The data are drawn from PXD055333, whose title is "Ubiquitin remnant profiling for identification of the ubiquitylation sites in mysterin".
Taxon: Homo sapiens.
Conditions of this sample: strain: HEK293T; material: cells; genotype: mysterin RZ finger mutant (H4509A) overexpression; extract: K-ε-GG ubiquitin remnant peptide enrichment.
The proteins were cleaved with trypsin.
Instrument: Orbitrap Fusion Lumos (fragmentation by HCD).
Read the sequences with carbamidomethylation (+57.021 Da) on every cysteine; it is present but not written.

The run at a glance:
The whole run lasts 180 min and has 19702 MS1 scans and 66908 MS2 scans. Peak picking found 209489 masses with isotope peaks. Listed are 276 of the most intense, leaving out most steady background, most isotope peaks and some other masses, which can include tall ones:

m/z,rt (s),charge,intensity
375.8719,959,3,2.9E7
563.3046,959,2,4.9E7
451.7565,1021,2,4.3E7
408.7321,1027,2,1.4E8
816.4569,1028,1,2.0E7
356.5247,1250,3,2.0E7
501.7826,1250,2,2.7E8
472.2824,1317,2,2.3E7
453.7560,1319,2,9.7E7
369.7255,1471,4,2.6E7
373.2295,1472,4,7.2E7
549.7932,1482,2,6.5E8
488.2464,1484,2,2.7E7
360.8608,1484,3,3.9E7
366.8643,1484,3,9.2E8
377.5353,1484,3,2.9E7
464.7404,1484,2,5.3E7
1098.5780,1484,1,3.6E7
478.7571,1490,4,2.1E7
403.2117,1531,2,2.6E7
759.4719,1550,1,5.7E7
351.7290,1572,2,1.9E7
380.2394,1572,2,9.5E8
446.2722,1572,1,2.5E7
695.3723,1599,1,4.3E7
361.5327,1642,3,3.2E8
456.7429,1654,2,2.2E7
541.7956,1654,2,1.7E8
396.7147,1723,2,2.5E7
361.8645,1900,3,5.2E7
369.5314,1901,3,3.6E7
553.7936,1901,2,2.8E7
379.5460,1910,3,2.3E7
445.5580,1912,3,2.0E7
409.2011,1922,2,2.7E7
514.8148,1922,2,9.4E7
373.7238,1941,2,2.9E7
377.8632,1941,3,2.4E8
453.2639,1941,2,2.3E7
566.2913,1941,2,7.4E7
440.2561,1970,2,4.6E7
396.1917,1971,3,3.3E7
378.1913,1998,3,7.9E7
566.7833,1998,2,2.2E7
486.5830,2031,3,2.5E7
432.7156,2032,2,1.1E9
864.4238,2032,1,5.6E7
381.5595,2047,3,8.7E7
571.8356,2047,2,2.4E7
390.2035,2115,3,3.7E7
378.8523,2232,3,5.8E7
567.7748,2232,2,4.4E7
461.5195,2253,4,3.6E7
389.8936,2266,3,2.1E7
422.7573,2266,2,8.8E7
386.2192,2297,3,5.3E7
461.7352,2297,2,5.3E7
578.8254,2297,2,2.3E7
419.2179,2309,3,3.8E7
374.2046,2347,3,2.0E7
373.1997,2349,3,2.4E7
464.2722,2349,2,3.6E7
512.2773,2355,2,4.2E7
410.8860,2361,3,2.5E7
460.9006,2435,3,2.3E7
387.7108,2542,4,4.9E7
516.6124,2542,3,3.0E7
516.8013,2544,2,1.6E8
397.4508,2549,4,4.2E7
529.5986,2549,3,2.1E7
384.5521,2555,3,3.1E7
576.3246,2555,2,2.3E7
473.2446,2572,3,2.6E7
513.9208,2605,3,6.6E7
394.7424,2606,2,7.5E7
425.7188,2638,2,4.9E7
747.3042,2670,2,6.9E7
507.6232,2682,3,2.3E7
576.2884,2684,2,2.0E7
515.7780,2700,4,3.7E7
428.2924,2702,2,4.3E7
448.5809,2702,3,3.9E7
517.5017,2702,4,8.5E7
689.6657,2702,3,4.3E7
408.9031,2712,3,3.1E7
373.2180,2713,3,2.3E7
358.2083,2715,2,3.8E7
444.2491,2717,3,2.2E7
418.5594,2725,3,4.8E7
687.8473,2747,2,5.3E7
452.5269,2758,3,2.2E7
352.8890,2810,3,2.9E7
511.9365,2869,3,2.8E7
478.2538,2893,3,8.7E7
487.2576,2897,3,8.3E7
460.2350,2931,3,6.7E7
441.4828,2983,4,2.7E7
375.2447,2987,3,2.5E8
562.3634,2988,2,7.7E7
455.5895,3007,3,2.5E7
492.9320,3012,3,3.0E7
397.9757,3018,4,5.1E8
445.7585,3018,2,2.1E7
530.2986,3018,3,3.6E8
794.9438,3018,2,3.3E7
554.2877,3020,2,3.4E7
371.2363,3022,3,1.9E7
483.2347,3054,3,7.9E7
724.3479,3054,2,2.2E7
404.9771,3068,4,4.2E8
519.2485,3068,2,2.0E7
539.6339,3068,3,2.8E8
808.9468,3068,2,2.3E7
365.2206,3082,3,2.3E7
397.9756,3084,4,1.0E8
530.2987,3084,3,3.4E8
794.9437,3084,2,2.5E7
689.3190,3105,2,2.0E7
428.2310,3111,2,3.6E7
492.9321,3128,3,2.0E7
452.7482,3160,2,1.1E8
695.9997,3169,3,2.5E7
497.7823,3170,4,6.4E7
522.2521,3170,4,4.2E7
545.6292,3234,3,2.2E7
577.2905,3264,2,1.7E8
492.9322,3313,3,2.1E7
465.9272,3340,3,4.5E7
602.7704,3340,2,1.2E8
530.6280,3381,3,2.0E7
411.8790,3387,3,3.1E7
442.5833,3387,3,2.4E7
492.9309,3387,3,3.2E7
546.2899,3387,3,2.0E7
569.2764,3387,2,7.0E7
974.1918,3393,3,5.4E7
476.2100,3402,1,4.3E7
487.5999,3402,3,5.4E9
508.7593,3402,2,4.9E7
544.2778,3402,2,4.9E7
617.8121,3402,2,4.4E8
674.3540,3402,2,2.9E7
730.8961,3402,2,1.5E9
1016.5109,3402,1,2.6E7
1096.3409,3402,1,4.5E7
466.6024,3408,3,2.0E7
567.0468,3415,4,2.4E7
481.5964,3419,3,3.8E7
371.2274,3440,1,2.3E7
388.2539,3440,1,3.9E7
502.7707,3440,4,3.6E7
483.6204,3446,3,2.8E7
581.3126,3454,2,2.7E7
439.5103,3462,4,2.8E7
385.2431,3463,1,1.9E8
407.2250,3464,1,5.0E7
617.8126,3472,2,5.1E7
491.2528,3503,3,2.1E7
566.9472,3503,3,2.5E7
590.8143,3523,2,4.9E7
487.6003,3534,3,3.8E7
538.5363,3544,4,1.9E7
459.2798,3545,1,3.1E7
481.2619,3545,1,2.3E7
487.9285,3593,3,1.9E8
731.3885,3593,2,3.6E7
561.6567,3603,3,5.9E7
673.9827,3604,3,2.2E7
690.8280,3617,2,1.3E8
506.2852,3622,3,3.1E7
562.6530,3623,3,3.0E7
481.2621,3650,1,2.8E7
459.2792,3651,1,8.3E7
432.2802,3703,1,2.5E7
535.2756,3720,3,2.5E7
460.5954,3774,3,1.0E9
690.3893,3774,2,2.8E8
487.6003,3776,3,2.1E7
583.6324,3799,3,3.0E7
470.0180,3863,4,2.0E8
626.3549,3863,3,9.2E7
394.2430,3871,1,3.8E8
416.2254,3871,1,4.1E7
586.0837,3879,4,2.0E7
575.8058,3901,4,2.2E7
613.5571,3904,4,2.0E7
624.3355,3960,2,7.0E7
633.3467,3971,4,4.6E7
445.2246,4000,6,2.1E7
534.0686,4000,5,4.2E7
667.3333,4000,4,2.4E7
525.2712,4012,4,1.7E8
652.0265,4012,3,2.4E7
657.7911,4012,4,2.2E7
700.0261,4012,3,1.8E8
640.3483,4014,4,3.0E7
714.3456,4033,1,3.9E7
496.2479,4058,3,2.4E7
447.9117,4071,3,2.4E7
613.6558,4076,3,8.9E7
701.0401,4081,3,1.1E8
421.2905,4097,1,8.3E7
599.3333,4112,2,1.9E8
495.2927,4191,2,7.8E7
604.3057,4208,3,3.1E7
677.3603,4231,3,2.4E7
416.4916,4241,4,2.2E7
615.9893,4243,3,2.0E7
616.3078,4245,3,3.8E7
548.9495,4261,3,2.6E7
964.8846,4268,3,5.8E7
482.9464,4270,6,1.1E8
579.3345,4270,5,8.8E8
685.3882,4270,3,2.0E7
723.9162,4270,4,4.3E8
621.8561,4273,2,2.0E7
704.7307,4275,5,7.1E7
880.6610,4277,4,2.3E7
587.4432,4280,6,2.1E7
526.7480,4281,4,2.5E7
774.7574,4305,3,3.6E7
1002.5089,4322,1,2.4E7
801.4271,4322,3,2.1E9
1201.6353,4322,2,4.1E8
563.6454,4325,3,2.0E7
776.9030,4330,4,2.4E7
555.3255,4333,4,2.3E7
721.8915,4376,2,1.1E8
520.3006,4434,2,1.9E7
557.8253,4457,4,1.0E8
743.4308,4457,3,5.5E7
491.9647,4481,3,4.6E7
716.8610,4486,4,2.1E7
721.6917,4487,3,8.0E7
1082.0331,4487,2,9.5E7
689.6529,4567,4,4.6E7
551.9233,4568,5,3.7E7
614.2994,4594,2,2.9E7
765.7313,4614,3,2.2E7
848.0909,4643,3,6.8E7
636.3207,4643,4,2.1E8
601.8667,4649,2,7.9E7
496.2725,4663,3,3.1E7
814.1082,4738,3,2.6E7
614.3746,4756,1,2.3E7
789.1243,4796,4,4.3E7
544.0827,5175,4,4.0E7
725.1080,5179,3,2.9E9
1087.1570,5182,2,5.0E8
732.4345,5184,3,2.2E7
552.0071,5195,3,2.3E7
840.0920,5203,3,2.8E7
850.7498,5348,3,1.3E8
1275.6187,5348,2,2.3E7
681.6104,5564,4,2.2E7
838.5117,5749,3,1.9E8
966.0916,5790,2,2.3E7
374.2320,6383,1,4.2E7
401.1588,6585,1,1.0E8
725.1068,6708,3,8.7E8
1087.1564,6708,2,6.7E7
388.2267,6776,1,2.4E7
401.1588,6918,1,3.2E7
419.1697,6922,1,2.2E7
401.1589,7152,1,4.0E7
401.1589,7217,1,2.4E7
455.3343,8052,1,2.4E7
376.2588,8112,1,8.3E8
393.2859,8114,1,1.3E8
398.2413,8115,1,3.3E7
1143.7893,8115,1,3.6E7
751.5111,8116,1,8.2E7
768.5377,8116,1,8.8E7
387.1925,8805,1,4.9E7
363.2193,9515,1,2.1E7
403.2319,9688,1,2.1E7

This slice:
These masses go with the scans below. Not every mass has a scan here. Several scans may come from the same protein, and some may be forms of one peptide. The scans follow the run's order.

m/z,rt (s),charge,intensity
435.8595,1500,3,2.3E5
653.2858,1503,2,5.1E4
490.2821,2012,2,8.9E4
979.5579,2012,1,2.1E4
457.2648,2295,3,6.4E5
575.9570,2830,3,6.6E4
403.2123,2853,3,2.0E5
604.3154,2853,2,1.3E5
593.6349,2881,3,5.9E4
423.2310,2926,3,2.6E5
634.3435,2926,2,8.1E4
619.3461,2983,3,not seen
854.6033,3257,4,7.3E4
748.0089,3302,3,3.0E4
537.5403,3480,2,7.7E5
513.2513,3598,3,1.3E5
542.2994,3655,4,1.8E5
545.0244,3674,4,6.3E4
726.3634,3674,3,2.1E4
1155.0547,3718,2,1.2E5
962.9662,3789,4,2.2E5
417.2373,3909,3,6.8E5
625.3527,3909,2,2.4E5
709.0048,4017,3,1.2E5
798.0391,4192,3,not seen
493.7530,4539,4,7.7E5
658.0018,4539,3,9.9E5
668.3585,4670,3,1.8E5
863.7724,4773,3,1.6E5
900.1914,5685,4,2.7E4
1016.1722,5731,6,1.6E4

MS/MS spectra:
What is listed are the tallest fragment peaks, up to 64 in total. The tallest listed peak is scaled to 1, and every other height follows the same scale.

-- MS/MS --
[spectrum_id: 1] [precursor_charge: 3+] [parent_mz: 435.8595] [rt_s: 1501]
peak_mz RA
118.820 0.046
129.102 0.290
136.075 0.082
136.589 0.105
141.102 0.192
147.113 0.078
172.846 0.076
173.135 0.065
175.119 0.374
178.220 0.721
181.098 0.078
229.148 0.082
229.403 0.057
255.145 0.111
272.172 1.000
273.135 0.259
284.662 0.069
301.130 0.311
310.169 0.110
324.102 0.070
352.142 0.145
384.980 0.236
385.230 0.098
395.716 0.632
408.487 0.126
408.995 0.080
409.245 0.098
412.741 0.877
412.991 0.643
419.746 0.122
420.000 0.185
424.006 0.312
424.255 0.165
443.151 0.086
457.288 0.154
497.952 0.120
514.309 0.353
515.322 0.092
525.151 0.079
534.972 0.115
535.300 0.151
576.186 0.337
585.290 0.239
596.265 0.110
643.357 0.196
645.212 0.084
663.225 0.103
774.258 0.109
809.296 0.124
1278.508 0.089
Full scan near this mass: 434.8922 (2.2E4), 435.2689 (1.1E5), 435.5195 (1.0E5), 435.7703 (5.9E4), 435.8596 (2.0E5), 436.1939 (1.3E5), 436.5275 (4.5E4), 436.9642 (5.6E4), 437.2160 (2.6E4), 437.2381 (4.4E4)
Fragment matches: 175.12 y1 +R, 272.17 y2 +P, 136.59 y2++, 514.31 y3 +K(gg), 643.36 y4 +E, 301.13 b2 +HY, 576.19 b4 +CD, 663.23 b5 +S, 255.15 y2-NH3, 443.15 b3-H2O, 645.21 b5-H2O, 774.26 b6-H2O, 273.14 a2, 136.08 imm. Y
Candidate: HYCDSEK(gg)PR, very strong, 99%
Protein: Testin (TES, Q9UGI8)

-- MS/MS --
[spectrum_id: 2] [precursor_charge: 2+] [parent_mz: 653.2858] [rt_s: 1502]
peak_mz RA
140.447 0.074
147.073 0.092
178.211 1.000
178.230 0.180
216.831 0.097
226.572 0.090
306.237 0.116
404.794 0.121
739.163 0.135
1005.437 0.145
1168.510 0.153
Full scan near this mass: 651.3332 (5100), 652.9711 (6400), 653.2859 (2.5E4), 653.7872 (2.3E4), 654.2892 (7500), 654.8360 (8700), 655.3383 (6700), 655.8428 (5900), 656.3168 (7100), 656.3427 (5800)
Fragment matches: 1005.44 y7, 1168.51 y8 +Y
Candidate: HYCDSEK(gg)PR, strong, 90%
Protein: Testin (TES, Q9UGI8)

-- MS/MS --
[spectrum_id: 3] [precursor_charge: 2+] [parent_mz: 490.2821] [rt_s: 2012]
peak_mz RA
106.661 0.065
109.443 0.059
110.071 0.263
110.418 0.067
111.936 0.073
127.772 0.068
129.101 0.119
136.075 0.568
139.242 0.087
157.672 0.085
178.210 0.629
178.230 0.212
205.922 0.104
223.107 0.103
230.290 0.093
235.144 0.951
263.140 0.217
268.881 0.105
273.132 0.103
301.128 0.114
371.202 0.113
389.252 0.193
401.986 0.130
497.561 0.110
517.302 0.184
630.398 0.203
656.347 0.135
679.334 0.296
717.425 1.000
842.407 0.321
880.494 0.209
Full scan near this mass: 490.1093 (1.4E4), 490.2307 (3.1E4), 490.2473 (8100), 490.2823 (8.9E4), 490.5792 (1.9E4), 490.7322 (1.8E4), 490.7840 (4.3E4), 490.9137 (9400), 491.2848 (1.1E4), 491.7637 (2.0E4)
Fragment matches: 389.25 y2 +K(gg)K, 517.30 y3 +Q, 630.40 y4 +I, 717.43 y5 +S, 880.49 y6 +Y, 263.14 b2 +VY, 129.10 y1-H2O, 235.14 a2, 371.20 int QK(gg), 136.08 imm. Y
Candidate: VYSIQK(gg)K, strong, 90%; alternatively VYSIQKK(gg), very weak, 10%
Protein: Chromatin assembly factor 1 subunit B (CHAF1B, Q13112)

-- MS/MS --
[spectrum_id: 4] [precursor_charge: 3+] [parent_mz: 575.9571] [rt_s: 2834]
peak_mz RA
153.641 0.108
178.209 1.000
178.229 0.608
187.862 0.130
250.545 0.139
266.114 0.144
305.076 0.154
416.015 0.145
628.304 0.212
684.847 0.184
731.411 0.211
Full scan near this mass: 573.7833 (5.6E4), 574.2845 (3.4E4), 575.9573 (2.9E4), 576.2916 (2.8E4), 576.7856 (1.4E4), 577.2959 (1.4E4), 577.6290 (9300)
Fragment matches: 731.41 y7, 628.30 y12++, 684.85 y13++ +L
Candidate: DK(gg)LGDHQSPATPAFK, weak, 60%
Protein: Gem-associated protein 5 (GEMIN5, Q8TEQ6), if the peptide is right

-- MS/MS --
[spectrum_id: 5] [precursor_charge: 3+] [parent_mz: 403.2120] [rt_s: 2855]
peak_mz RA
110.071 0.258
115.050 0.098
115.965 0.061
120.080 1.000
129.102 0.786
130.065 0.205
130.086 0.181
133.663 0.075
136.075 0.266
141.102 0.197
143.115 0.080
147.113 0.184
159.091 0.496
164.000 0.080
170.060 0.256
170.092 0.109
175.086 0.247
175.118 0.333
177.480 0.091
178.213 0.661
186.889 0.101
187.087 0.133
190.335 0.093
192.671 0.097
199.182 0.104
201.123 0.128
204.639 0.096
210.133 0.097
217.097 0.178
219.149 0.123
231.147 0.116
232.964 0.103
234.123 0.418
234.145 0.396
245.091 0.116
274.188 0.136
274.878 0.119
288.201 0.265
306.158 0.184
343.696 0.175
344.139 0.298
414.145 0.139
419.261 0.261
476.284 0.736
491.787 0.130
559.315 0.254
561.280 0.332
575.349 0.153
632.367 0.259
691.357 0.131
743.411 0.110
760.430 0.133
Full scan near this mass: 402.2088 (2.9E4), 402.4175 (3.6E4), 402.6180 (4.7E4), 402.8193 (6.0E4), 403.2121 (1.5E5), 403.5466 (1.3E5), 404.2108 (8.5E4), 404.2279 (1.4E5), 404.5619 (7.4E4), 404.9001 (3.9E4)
Fragment matches: 147.11 y1 +K, 234.15 y2 +S, 476.28 y3 +K(gg), 575.35 y4 +V, 632.37 y5 +G, 760.43 y6 +Q, 129.10 y1-H2O, 130.09 y1-NH3, 245.09 b2-NH3, 234.12 a2, 120.08 imm. F, 159.09 imm. W
Candidate: NFWQGVK(gg)SK, very strong, 99%
Protein: Gem-associated protein 5 (GEMIN5, Q8TEQ6)

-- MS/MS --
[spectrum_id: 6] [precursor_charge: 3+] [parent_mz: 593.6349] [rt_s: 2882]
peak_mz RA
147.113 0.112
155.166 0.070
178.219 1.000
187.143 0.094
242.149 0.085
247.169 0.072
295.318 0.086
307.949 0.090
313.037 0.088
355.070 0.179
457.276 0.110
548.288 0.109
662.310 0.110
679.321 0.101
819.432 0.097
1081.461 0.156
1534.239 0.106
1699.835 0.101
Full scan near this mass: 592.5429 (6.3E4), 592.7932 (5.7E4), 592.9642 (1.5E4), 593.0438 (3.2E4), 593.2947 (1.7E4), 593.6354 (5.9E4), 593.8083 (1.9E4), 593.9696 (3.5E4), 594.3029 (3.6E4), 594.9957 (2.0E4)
Fragment matches: 147.11 y1 +K, 548.29 y5, 679.32 y6 +M, 1081.46 y10, 662.31 y11++ +K(gg), 242.15 b2 +IQ, 457.28 int TLK(gg)
Candidate: IQTLK(gg)SNNSMAQAMK, strong, 90%
Protein: Charged multivesicular body protein 2a (CHMP2A, O43633)

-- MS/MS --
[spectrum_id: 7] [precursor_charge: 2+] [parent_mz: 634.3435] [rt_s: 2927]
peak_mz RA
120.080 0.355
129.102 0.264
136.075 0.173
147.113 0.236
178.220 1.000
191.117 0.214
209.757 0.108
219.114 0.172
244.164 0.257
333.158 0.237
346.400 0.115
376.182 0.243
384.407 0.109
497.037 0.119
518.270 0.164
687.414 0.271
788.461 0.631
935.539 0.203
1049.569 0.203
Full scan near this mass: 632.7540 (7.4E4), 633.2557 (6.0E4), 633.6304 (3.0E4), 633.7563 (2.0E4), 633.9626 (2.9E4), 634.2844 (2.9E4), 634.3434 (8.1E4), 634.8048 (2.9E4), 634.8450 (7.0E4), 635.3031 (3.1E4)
Fragment matches: 147.11 y1 +K, 687.41 y6, 788.46 y7 +T, 935.54 y8 +F, 1049.57 y9 +N, 219.11 b2 +FA, 333.16 b3 +N, 129.10 y1-H2O, 191.12 a2, 120.08 imm. F
Candidate: FANFTGGK(gg)IAK, very strong, 99%
Protein: Ubiquitin carboxyl-terminal hydrolase 42 (USP42, Q9H9J4)

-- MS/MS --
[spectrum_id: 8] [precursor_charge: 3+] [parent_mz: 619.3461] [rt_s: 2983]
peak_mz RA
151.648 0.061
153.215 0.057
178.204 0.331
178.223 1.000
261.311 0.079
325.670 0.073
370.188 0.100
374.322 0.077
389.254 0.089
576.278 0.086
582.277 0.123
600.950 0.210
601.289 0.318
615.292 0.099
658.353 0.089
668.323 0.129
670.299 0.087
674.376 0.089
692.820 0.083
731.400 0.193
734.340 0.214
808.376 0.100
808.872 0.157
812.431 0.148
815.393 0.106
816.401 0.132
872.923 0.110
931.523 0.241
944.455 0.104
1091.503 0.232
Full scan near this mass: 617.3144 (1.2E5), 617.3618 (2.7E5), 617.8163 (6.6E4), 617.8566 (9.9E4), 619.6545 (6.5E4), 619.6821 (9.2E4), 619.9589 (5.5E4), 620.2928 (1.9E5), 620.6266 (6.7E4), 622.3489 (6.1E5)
Fragment matches: 389.25 y2 +K(gg)K, 674.38 y5 +DVA, 731.40 y6 +G, 931.52 y8 +SI, 658.35 b5, 812.43 b7 +PG
Candidate: IK(gg)STNPGISIGDVAK(gg)K, very weak, 30%
Protein: High mobility group protein B3 (HMGB3, O15347), if the peptide is right

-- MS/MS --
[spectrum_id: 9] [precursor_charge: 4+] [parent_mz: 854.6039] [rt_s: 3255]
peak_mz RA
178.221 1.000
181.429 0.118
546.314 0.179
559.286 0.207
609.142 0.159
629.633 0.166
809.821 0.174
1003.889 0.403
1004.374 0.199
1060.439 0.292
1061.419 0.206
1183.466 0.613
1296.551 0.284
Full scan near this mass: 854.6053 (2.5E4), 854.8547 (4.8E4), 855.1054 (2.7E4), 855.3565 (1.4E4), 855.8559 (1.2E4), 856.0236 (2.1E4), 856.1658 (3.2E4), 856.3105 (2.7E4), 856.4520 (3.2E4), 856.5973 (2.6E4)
Fragment matches: 559.29 y5, 1183.47 y10, 1296.55 y11 +I, 809.82 b14++, 1003.89 b17++ +NCN, 1060.44 b18++ +L
Candidate: K(gg)KDKDDDGGEDDDANCNLICGDEYGPETR, very weak, 25%; alternatively KK(gg)DKDDDGGEDDDANCNLICGDEYGPETR, very weak, 20%; alternatively KKDK(gg)DDDGGEDDDANCNLICGDEYGPETR, very weak, 15%
Protein: ATP-dependent RNA helicase A (DHX9, Q08211), if the peptide is right

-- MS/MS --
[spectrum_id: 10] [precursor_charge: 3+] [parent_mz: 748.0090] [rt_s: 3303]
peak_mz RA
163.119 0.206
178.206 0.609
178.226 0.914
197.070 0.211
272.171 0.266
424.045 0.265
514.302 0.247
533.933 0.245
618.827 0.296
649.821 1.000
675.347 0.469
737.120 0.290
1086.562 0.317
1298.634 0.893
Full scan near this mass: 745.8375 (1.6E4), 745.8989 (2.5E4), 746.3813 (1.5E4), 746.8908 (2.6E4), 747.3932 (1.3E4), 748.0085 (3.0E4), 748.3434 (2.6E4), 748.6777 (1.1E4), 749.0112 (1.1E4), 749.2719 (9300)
Fragment matches: 272.17 y2 +PR, 514.30 y3 +K(gg), 1086.56 y8, 1298.63 y10 +PD, 649.82 y10++
Candidate: GDVEEDEAVPDSEQDIK(gg)PR, weak, 60%
Protein: Transportin-2 (TNPO2, O14787), if the peptide is right

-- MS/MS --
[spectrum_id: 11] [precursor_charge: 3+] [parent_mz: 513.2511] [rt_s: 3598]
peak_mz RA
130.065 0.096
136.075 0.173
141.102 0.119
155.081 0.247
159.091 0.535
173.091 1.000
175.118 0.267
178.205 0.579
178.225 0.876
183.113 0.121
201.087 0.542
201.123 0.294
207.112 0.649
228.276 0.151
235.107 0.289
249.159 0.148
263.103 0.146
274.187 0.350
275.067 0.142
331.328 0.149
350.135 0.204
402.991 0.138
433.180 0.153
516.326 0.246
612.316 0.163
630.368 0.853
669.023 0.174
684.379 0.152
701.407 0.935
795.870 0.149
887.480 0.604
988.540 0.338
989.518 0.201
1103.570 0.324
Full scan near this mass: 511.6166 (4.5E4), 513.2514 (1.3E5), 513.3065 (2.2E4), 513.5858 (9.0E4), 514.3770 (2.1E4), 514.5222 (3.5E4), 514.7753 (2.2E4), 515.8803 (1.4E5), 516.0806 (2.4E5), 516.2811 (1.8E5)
Fragment matches: 175.12 y1 +R, 274.19 y2 +V, 516.33 y3 +K(gg), 630.37 y4 +N, 701.41 y5 +A, 887.48 y6 +W, 988.54 y7 +T, 1103.57 y8 +D, 201.09 b2 +AE, 684.38 y5-NH3, 173.09 a2, 207.11 int SF-CO, 235.11 int SF, 263.10 int FD, 350.14 int SFD, 159.09 imm. W
Candidate: AESFDTWANK(gg)VR, very strong, 99%
Protein: Lysine-specific demethylase 5C (KDM5C, P41229) (or a close relative)

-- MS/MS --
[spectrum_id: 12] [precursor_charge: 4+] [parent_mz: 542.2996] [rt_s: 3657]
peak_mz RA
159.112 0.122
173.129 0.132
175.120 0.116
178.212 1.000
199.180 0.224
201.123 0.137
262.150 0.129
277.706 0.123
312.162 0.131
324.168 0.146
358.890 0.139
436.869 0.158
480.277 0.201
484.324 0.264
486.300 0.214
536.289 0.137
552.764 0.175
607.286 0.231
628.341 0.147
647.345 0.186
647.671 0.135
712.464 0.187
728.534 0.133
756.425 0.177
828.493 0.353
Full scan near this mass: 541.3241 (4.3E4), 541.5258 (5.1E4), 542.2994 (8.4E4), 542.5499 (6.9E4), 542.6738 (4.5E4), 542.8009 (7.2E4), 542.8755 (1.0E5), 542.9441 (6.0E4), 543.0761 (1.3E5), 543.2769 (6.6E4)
Fragment matches: none made
Candidate: no confident match

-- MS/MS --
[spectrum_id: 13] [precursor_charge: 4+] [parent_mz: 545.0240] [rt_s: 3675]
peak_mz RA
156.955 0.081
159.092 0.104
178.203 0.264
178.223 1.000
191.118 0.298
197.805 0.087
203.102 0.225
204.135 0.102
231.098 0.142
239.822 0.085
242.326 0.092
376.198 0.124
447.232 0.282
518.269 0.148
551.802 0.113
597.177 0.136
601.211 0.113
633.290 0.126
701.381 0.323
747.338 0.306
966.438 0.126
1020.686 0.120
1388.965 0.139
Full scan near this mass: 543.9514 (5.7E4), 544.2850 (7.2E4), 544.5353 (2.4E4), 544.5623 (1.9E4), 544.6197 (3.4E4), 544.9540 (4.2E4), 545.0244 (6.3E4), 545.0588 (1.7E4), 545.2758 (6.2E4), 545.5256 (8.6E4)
Fragment matches: 376.20 y3 +NSR, 447.23 y4 +A, 518.27 y5 +A, 633.29 y6 +D, 747.34 y7 +N, 191.12 a2
Candidate: AFAETHIK(gg)GFTLNDAANSR, strong, 90%
Protein: Leucine-rich PPR motif-containing protein, mitochondrial (LRPPRC, P42704)

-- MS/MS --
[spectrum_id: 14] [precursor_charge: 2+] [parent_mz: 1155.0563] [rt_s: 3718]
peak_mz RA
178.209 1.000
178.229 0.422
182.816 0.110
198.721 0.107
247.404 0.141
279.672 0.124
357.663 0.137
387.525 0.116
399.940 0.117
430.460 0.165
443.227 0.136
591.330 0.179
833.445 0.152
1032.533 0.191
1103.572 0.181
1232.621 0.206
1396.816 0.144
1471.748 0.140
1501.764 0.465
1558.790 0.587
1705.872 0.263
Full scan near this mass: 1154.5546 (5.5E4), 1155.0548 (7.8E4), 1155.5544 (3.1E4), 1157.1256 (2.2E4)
Fragment matches: 1032.53 y6, 1558.79 y10, 1705.87 y11 +F
Candidate: EKCEGFELHFWRK(gg)ICR, very weak, 35%; alternatively EK(gg)CEGFELHFWRKICR, very weak, 25%
Protein: Testin (TES, Q9UGI8), if the peptide is right

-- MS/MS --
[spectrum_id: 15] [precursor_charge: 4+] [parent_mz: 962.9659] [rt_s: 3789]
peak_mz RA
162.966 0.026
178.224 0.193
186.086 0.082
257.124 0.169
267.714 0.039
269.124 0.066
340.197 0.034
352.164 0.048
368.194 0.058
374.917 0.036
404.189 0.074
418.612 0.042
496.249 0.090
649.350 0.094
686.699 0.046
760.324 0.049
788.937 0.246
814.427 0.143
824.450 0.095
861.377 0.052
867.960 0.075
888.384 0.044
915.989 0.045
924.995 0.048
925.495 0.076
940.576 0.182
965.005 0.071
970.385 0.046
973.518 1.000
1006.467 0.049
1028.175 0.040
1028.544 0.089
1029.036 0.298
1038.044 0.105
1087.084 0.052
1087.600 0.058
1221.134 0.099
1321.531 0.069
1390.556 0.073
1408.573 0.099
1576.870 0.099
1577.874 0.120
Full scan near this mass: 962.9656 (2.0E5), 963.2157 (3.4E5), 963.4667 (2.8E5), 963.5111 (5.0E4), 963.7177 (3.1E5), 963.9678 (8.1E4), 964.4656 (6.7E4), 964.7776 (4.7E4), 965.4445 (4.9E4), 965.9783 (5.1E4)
Fragment matches: 940.58 y7, 1576.87 y13, 788.94 y13++, 824.45 y14++ +A, 867.96 y15++ +S, 925.00 y16++ +N, 973.52 y17++ +P, 649.35 y17+++, 1087.08 y19++ +VQ, 1221.13 y22++ +PGN, 814.43 y22+++, 186.09 b2 +NA, 257.12 b3 +A, 404.19 b4 +F, 861.38 b10, 1321.53 b15, 1408.57 b16 +S, 915.99 y16-H2O++, 965.01 y17-NH3++, 1028.54 y18-H2O++, 1029.04 y18-NH3++, 1390.56 b16-H2O, 269.12 int PGN, 368.19 int PGNV, 496.25 int PGNVQ, 925.50 y16++ M+1, 1577.87 y13 M+1
Candidate: NAAFGQSGGAGSDSNSPGNVQPNSAPSVESHPVLEK(gg)LK, strong, 85%
Protein: YTH domain-containing family protein 1 (YTHDF1, Q9BYJ9)

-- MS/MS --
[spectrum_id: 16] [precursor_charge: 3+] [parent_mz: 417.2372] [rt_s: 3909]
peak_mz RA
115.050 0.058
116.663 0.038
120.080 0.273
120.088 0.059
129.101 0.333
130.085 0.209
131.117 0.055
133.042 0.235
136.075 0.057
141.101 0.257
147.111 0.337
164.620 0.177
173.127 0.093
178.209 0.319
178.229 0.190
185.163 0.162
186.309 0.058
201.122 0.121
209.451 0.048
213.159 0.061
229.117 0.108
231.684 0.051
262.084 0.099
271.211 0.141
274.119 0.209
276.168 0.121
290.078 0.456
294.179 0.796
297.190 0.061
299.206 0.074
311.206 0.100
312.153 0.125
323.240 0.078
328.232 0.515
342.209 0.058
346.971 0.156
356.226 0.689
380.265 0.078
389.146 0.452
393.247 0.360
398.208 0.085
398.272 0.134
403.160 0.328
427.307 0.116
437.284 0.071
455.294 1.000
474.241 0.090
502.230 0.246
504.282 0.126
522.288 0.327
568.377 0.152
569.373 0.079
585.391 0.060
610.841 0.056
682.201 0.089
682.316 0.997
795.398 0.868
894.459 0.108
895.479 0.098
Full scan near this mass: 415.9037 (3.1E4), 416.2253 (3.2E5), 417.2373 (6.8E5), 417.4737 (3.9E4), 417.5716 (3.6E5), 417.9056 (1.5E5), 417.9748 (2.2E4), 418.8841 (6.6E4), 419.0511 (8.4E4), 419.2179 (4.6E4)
Fragment matches: 147.11 y1 +K, 294.18 y2 +F, 393.25 y3 +V, 522.29 y4 +E, 682.32 y5 +C, 795.40 y6 +L, 398.21 y6++, 894.46 y7 +V, 504.28 y8++ +L, 356.23 b3 +NKL, 455.29 b4 +V, 568.38 b5 +L, 129.10 y1-H2O, 130.09 y1-NH3, 276.17 y2-H2O, 437.28 b4-H2O, 328.23 a3, 185.16 int LV-CO, 201.12 int EV-CO, 213.16 int LV, 229.12 int EV, 262.08 int CE-CO, 274.12 int LC, 290.08 int CE, 389.15 int CEV, 403.16 int LCE, 502.23 int VLCE, 120.08 imm. F, 133.04 imm. C(cam)
Candidate: NKLVLCEVFK, very strong, 99%
Protein: Glutamine synthetase (GLUL, P15104)

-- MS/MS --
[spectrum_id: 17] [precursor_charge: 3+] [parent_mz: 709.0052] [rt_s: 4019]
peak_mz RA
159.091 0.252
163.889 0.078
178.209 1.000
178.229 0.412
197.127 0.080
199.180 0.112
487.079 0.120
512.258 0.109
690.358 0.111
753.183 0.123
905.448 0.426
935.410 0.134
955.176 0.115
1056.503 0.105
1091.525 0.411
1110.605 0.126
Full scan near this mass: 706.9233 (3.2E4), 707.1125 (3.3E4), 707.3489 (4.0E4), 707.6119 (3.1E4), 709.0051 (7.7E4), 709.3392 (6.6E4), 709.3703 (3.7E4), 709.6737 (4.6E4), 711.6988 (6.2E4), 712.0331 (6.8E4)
Fragment matches: 690.36 y4, 905.45 y6 +SQ, 1091.53 y7 +W, 935.41 b10, 159.09 imm. W
Candidate: SPVDYGTSAGVWSQDK(gg)WK, weak, 55%
Protein: YTH domain-containing family protein 1 (YTHDF1, Q9BYJ9), if the peptide is right

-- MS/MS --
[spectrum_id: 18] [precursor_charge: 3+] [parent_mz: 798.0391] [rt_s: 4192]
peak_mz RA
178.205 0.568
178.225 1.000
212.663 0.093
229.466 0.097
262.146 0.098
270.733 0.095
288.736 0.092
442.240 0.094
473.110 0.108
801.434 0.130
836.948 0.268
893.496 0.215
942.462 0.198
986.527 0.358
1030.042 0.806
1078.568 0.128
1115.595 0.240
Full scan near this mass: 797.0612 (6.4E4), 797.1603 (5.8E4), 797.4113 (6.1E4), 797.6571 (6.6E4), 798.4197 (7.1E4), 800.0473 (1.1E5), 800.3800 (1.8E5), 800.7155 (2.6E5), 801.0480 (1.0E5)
Fragment matches: none made
Candidate: unidentified

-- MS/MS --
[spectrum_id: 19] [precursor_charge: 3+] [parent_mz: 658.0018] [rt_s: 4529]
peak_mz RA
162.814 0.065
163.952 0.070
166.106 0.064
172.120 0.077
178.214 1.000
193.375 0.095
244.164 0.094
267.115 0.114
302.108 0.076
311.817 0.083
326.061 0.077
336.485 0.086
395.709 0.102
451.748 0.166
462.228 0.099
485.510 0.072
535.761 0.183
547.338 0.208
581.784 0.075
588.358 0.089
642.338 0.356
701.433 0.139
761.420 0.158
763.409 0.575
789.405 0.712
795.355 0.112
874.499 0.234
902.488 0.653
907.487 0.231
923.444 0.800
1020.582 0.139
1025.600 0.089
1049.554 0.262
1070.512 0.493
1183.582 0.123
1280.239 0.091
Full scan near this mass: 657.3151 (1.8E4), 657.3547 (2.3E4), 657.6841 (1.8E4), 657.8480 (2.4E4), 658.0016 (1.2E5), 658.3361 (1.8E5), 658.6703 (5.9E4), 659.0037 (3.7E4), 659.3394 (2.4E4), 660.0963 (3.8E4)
Fragment matches: 244.16 y2 +PK, 547.34 y4 +FR, 763.41 y6 +SE, 923.44 y7 +C, 462.23 y7++, 1070.51 y8 +F, 535.76 y8++, 1183.58 y9 +L, 642.34 b6, 789.41 b7 +F, 902.49 b8 +L, 451.75 b8++, 1049.55 b9 +F, 874.50 a8
Candidate: RPPSGFFLFCSEFRPK, strong, 90%
Protein: High mobility group protein B3 (HMGB3, O15347)

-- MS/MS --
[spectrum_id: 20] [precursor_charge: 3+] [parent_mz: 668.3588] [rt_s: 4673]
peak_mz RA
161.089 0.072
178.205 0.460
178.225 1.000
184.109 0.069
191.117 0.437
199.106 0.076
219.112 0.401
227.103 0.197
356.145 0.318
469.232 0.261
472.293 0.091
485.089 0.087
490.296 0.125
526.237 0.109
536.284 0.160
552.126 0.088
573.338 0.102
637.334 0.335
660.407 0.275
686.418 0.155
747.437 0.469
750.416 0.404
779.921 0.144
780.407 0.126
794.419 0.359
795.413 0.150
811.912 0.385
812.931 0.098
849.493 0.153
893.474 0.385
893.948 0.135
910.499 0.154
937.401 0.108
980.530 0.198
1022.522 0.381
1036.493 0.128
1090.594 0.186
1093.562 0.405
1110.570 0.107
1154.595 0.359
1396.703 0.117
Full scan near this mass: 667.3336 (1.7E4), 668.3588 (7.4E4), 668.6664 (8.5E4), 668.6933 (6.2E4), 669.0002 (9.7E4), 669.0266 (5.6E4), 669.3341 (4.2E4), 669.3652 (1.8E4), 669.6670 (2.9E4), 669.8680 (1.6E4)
Fragment matches: 490.30 y3 +TK(gg)K, 660.41 y5 +GL, 747.44 y6 +S, 910.50 y7 +Y, 1110.57 y9 +EA, 794.42 b7, 893.47 b8 +V, 1022.52 b9 +E, 1093.56 b10 +A, 472.29 y3-H2O
Candidate: (pyro)-QLYHLGVVEAYSGLTK(gg)K, strong, 85%; alternatively (pyro)-QLYHLGVVEAYSGLTKK(gg), very weak, 5%
Protein: ATP-dependent RNA helicase A (DHX9, Q08211)

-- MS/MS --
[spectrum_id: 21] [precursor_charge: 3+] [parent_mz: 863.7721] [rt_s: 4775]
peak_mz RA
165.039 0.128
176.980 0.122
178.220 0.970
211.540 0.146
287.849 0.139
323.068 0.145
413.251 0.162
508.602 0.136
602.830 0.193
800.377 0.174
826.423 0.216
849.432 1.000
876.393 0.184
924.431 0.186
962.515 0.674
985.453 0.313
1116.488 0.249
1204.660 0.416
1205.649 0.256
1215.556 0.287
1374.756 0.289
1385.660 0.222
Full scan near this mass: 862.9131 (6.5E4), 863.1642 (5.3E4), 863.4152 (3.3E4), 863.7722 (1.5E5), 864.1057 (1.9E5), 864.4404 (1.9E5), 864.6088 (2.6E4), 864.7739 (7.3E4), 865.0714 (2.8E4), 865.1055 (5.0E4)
Fragment matches: 849.43 y9, 962.52 y10 +I, 1204.66 y11 +K(gg), 602.83 y11++, 1374.76 y13 +GL, 985.45 b10, 1116.49 b11 +M, 1215.56 b12 +V, 1385.66 b14 +GL, 413.25 int GLK(gg)
Candidate: APGMNSLEQGMVGLK(gg)IGDVSSSAVK, strong, 90%
Protein: YTH domain-containing family protein 1 (YTHDF1, Q9BYJ9)

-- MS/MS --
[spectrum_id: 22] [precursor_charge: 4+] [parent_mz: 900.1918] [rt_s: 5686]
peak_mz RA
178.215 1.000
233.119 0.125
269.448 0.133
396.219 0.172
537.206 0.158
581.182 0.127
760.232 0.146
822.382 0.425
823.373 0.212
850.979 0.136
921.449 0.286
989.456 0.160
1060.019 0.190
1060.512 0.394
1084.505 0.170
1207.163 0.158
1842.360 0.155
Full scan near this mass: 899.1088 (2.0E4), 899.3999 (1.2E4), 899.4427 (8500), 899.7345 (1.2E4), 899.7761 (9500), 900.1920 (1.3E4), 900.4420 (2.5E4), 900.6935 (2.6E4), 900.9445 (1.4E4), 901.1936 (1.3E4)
Fragment matches: 537.21 y4, 822.38 y7 +ATL, 921.45 y8 +V, 1084.51 y9 +Y, 1060.02 b17++, 1060.51 b17++ M+1
Candidate: ISIFNEHK(gg)SYVQGVTWDPLGQYVATLSCDR, weak, 60%
Protein: Chromatin assembly factor 1 subunit B (CHAF1B, Q13112), if the peptide is right

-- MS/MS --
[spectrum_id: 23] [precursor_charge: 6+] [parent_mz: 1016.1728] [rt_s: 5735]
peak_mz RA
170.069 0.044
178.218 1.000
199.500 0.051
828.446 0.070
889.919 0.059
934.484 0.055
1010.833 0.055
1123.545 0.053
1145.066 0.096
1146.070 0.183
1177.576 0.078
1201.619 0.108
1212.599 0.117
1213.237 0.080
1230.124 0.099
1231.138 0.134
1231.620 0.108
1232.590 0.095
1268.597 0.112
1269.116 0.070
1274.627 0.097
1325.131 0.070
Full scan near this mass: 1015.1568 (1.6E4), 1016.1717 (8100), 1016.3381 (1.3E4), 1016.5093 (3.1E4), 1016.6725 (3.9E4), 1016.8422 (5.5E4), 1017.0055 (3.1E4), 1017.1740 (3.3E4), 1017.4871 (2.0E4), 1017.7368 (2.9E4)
Fragment matches: none made
Candidate: no confident match

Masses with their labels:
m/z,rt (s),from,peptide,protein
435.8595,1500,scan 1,HYCDSEK(gg)PR,TES
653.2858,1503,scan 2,HYCDSEK(gg)PR,TES
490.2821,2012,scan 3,VYSIQK(gg)K (site uncertain),CHAF1B
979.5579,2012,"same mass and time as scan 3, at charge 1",VYSIQK(gg)K (site uncertain),CHAF1B
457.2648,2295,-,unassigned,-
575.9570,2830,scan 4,DK(gg)LGDHQSPATPAFK (uncertain),"GEMIN5, if the peptide is right"
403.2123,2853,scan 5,NFWQGVK(gg)SK,GEMIN5
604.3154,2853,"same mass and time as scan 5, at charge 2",NFWQGVK(gg)SK,GEMIN5
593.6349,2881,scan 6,IQTLK(gg)SNNSMAQAMK,CHMP2A
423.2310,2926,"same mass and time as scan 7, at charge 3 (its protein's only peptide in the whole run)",FANFTGGK(gg)IAK,USP42 (rests on one peptide)
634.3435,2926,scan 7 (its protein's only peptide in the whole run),FANFTGGK(gg)IAK,USP42 (rests on one peptide)
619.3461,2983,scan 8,IK(gg)STNPGISIGDVAK(gg)K (only a guess),"HMGB3, if the peptide is right"
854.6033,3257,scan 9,K(gg)KDKDDDGGEDDDANCNLICGDEYGPETR (only a guess),"DHX9, if the peptide is right"
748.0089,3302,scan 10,GDVEEDEAVPDSEQDIK(gg)PR (uncertain),"TNPO2, if the peptide is right"
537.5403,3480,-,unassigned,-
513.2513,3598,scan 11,AESFDTWANK(gg)VR,KDM5C (or a close relative)
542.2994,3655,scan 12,unassigned,-
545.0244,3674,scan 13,AFAETHIK(gg)GFTLNDAANSR,LRPPRC
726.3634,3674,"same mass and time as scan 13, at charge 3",AFAETHIK(gg)GFTLNDAANSR,LRPPRC
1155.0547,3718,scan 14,EKCEGFELHFWRK(gg)ICR (only a guess),"TES, if the peptide is right"
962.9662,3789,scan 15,NAAFGQSGGAGSDSNSPGNVQPNSAPSVESHPVLEK(gg)LK,YTHDF1
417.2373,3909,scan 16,NKLVLCEVFK,GLUL
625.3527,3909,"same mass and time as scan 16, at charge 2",NKLVLCEVFK,GLUL
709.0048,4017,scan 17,SPVDYGTSAGVWSQDK(gg)WK (uncertain),"YTHDF1, if the peptide is right"
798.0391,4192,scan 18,unassigned,-
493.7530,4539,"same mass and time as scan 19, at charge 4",RPPSGFFLFCSEFRPK,HMGB3
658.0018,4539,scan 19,RPPSGFFLFCSEFRPK,HMGB3
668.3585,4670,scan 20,(pyro)-QLYHLGVVEAYSGLTK(gg)K (site uncertain),DHX9
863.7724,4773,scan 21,APGMNSLEQGMVGLK(gg)IGDVSSSAVK,YTHDF1
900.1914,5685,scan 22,ISIFNEHK(gg)SYVQGVTWDPLGQYVATLSCDR (uncertain),"CHAF1B, if the peptide is right"
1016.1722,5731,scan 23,unassigned,-

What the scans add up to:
- Scans 15 and 21: 2 peptides of YTH domain-containing family protein 1 (YTHDF1, Q9BYJ9). These scans cover residues 177-201 and 335-372 of its 559 residues. Scan 17 may belong here too.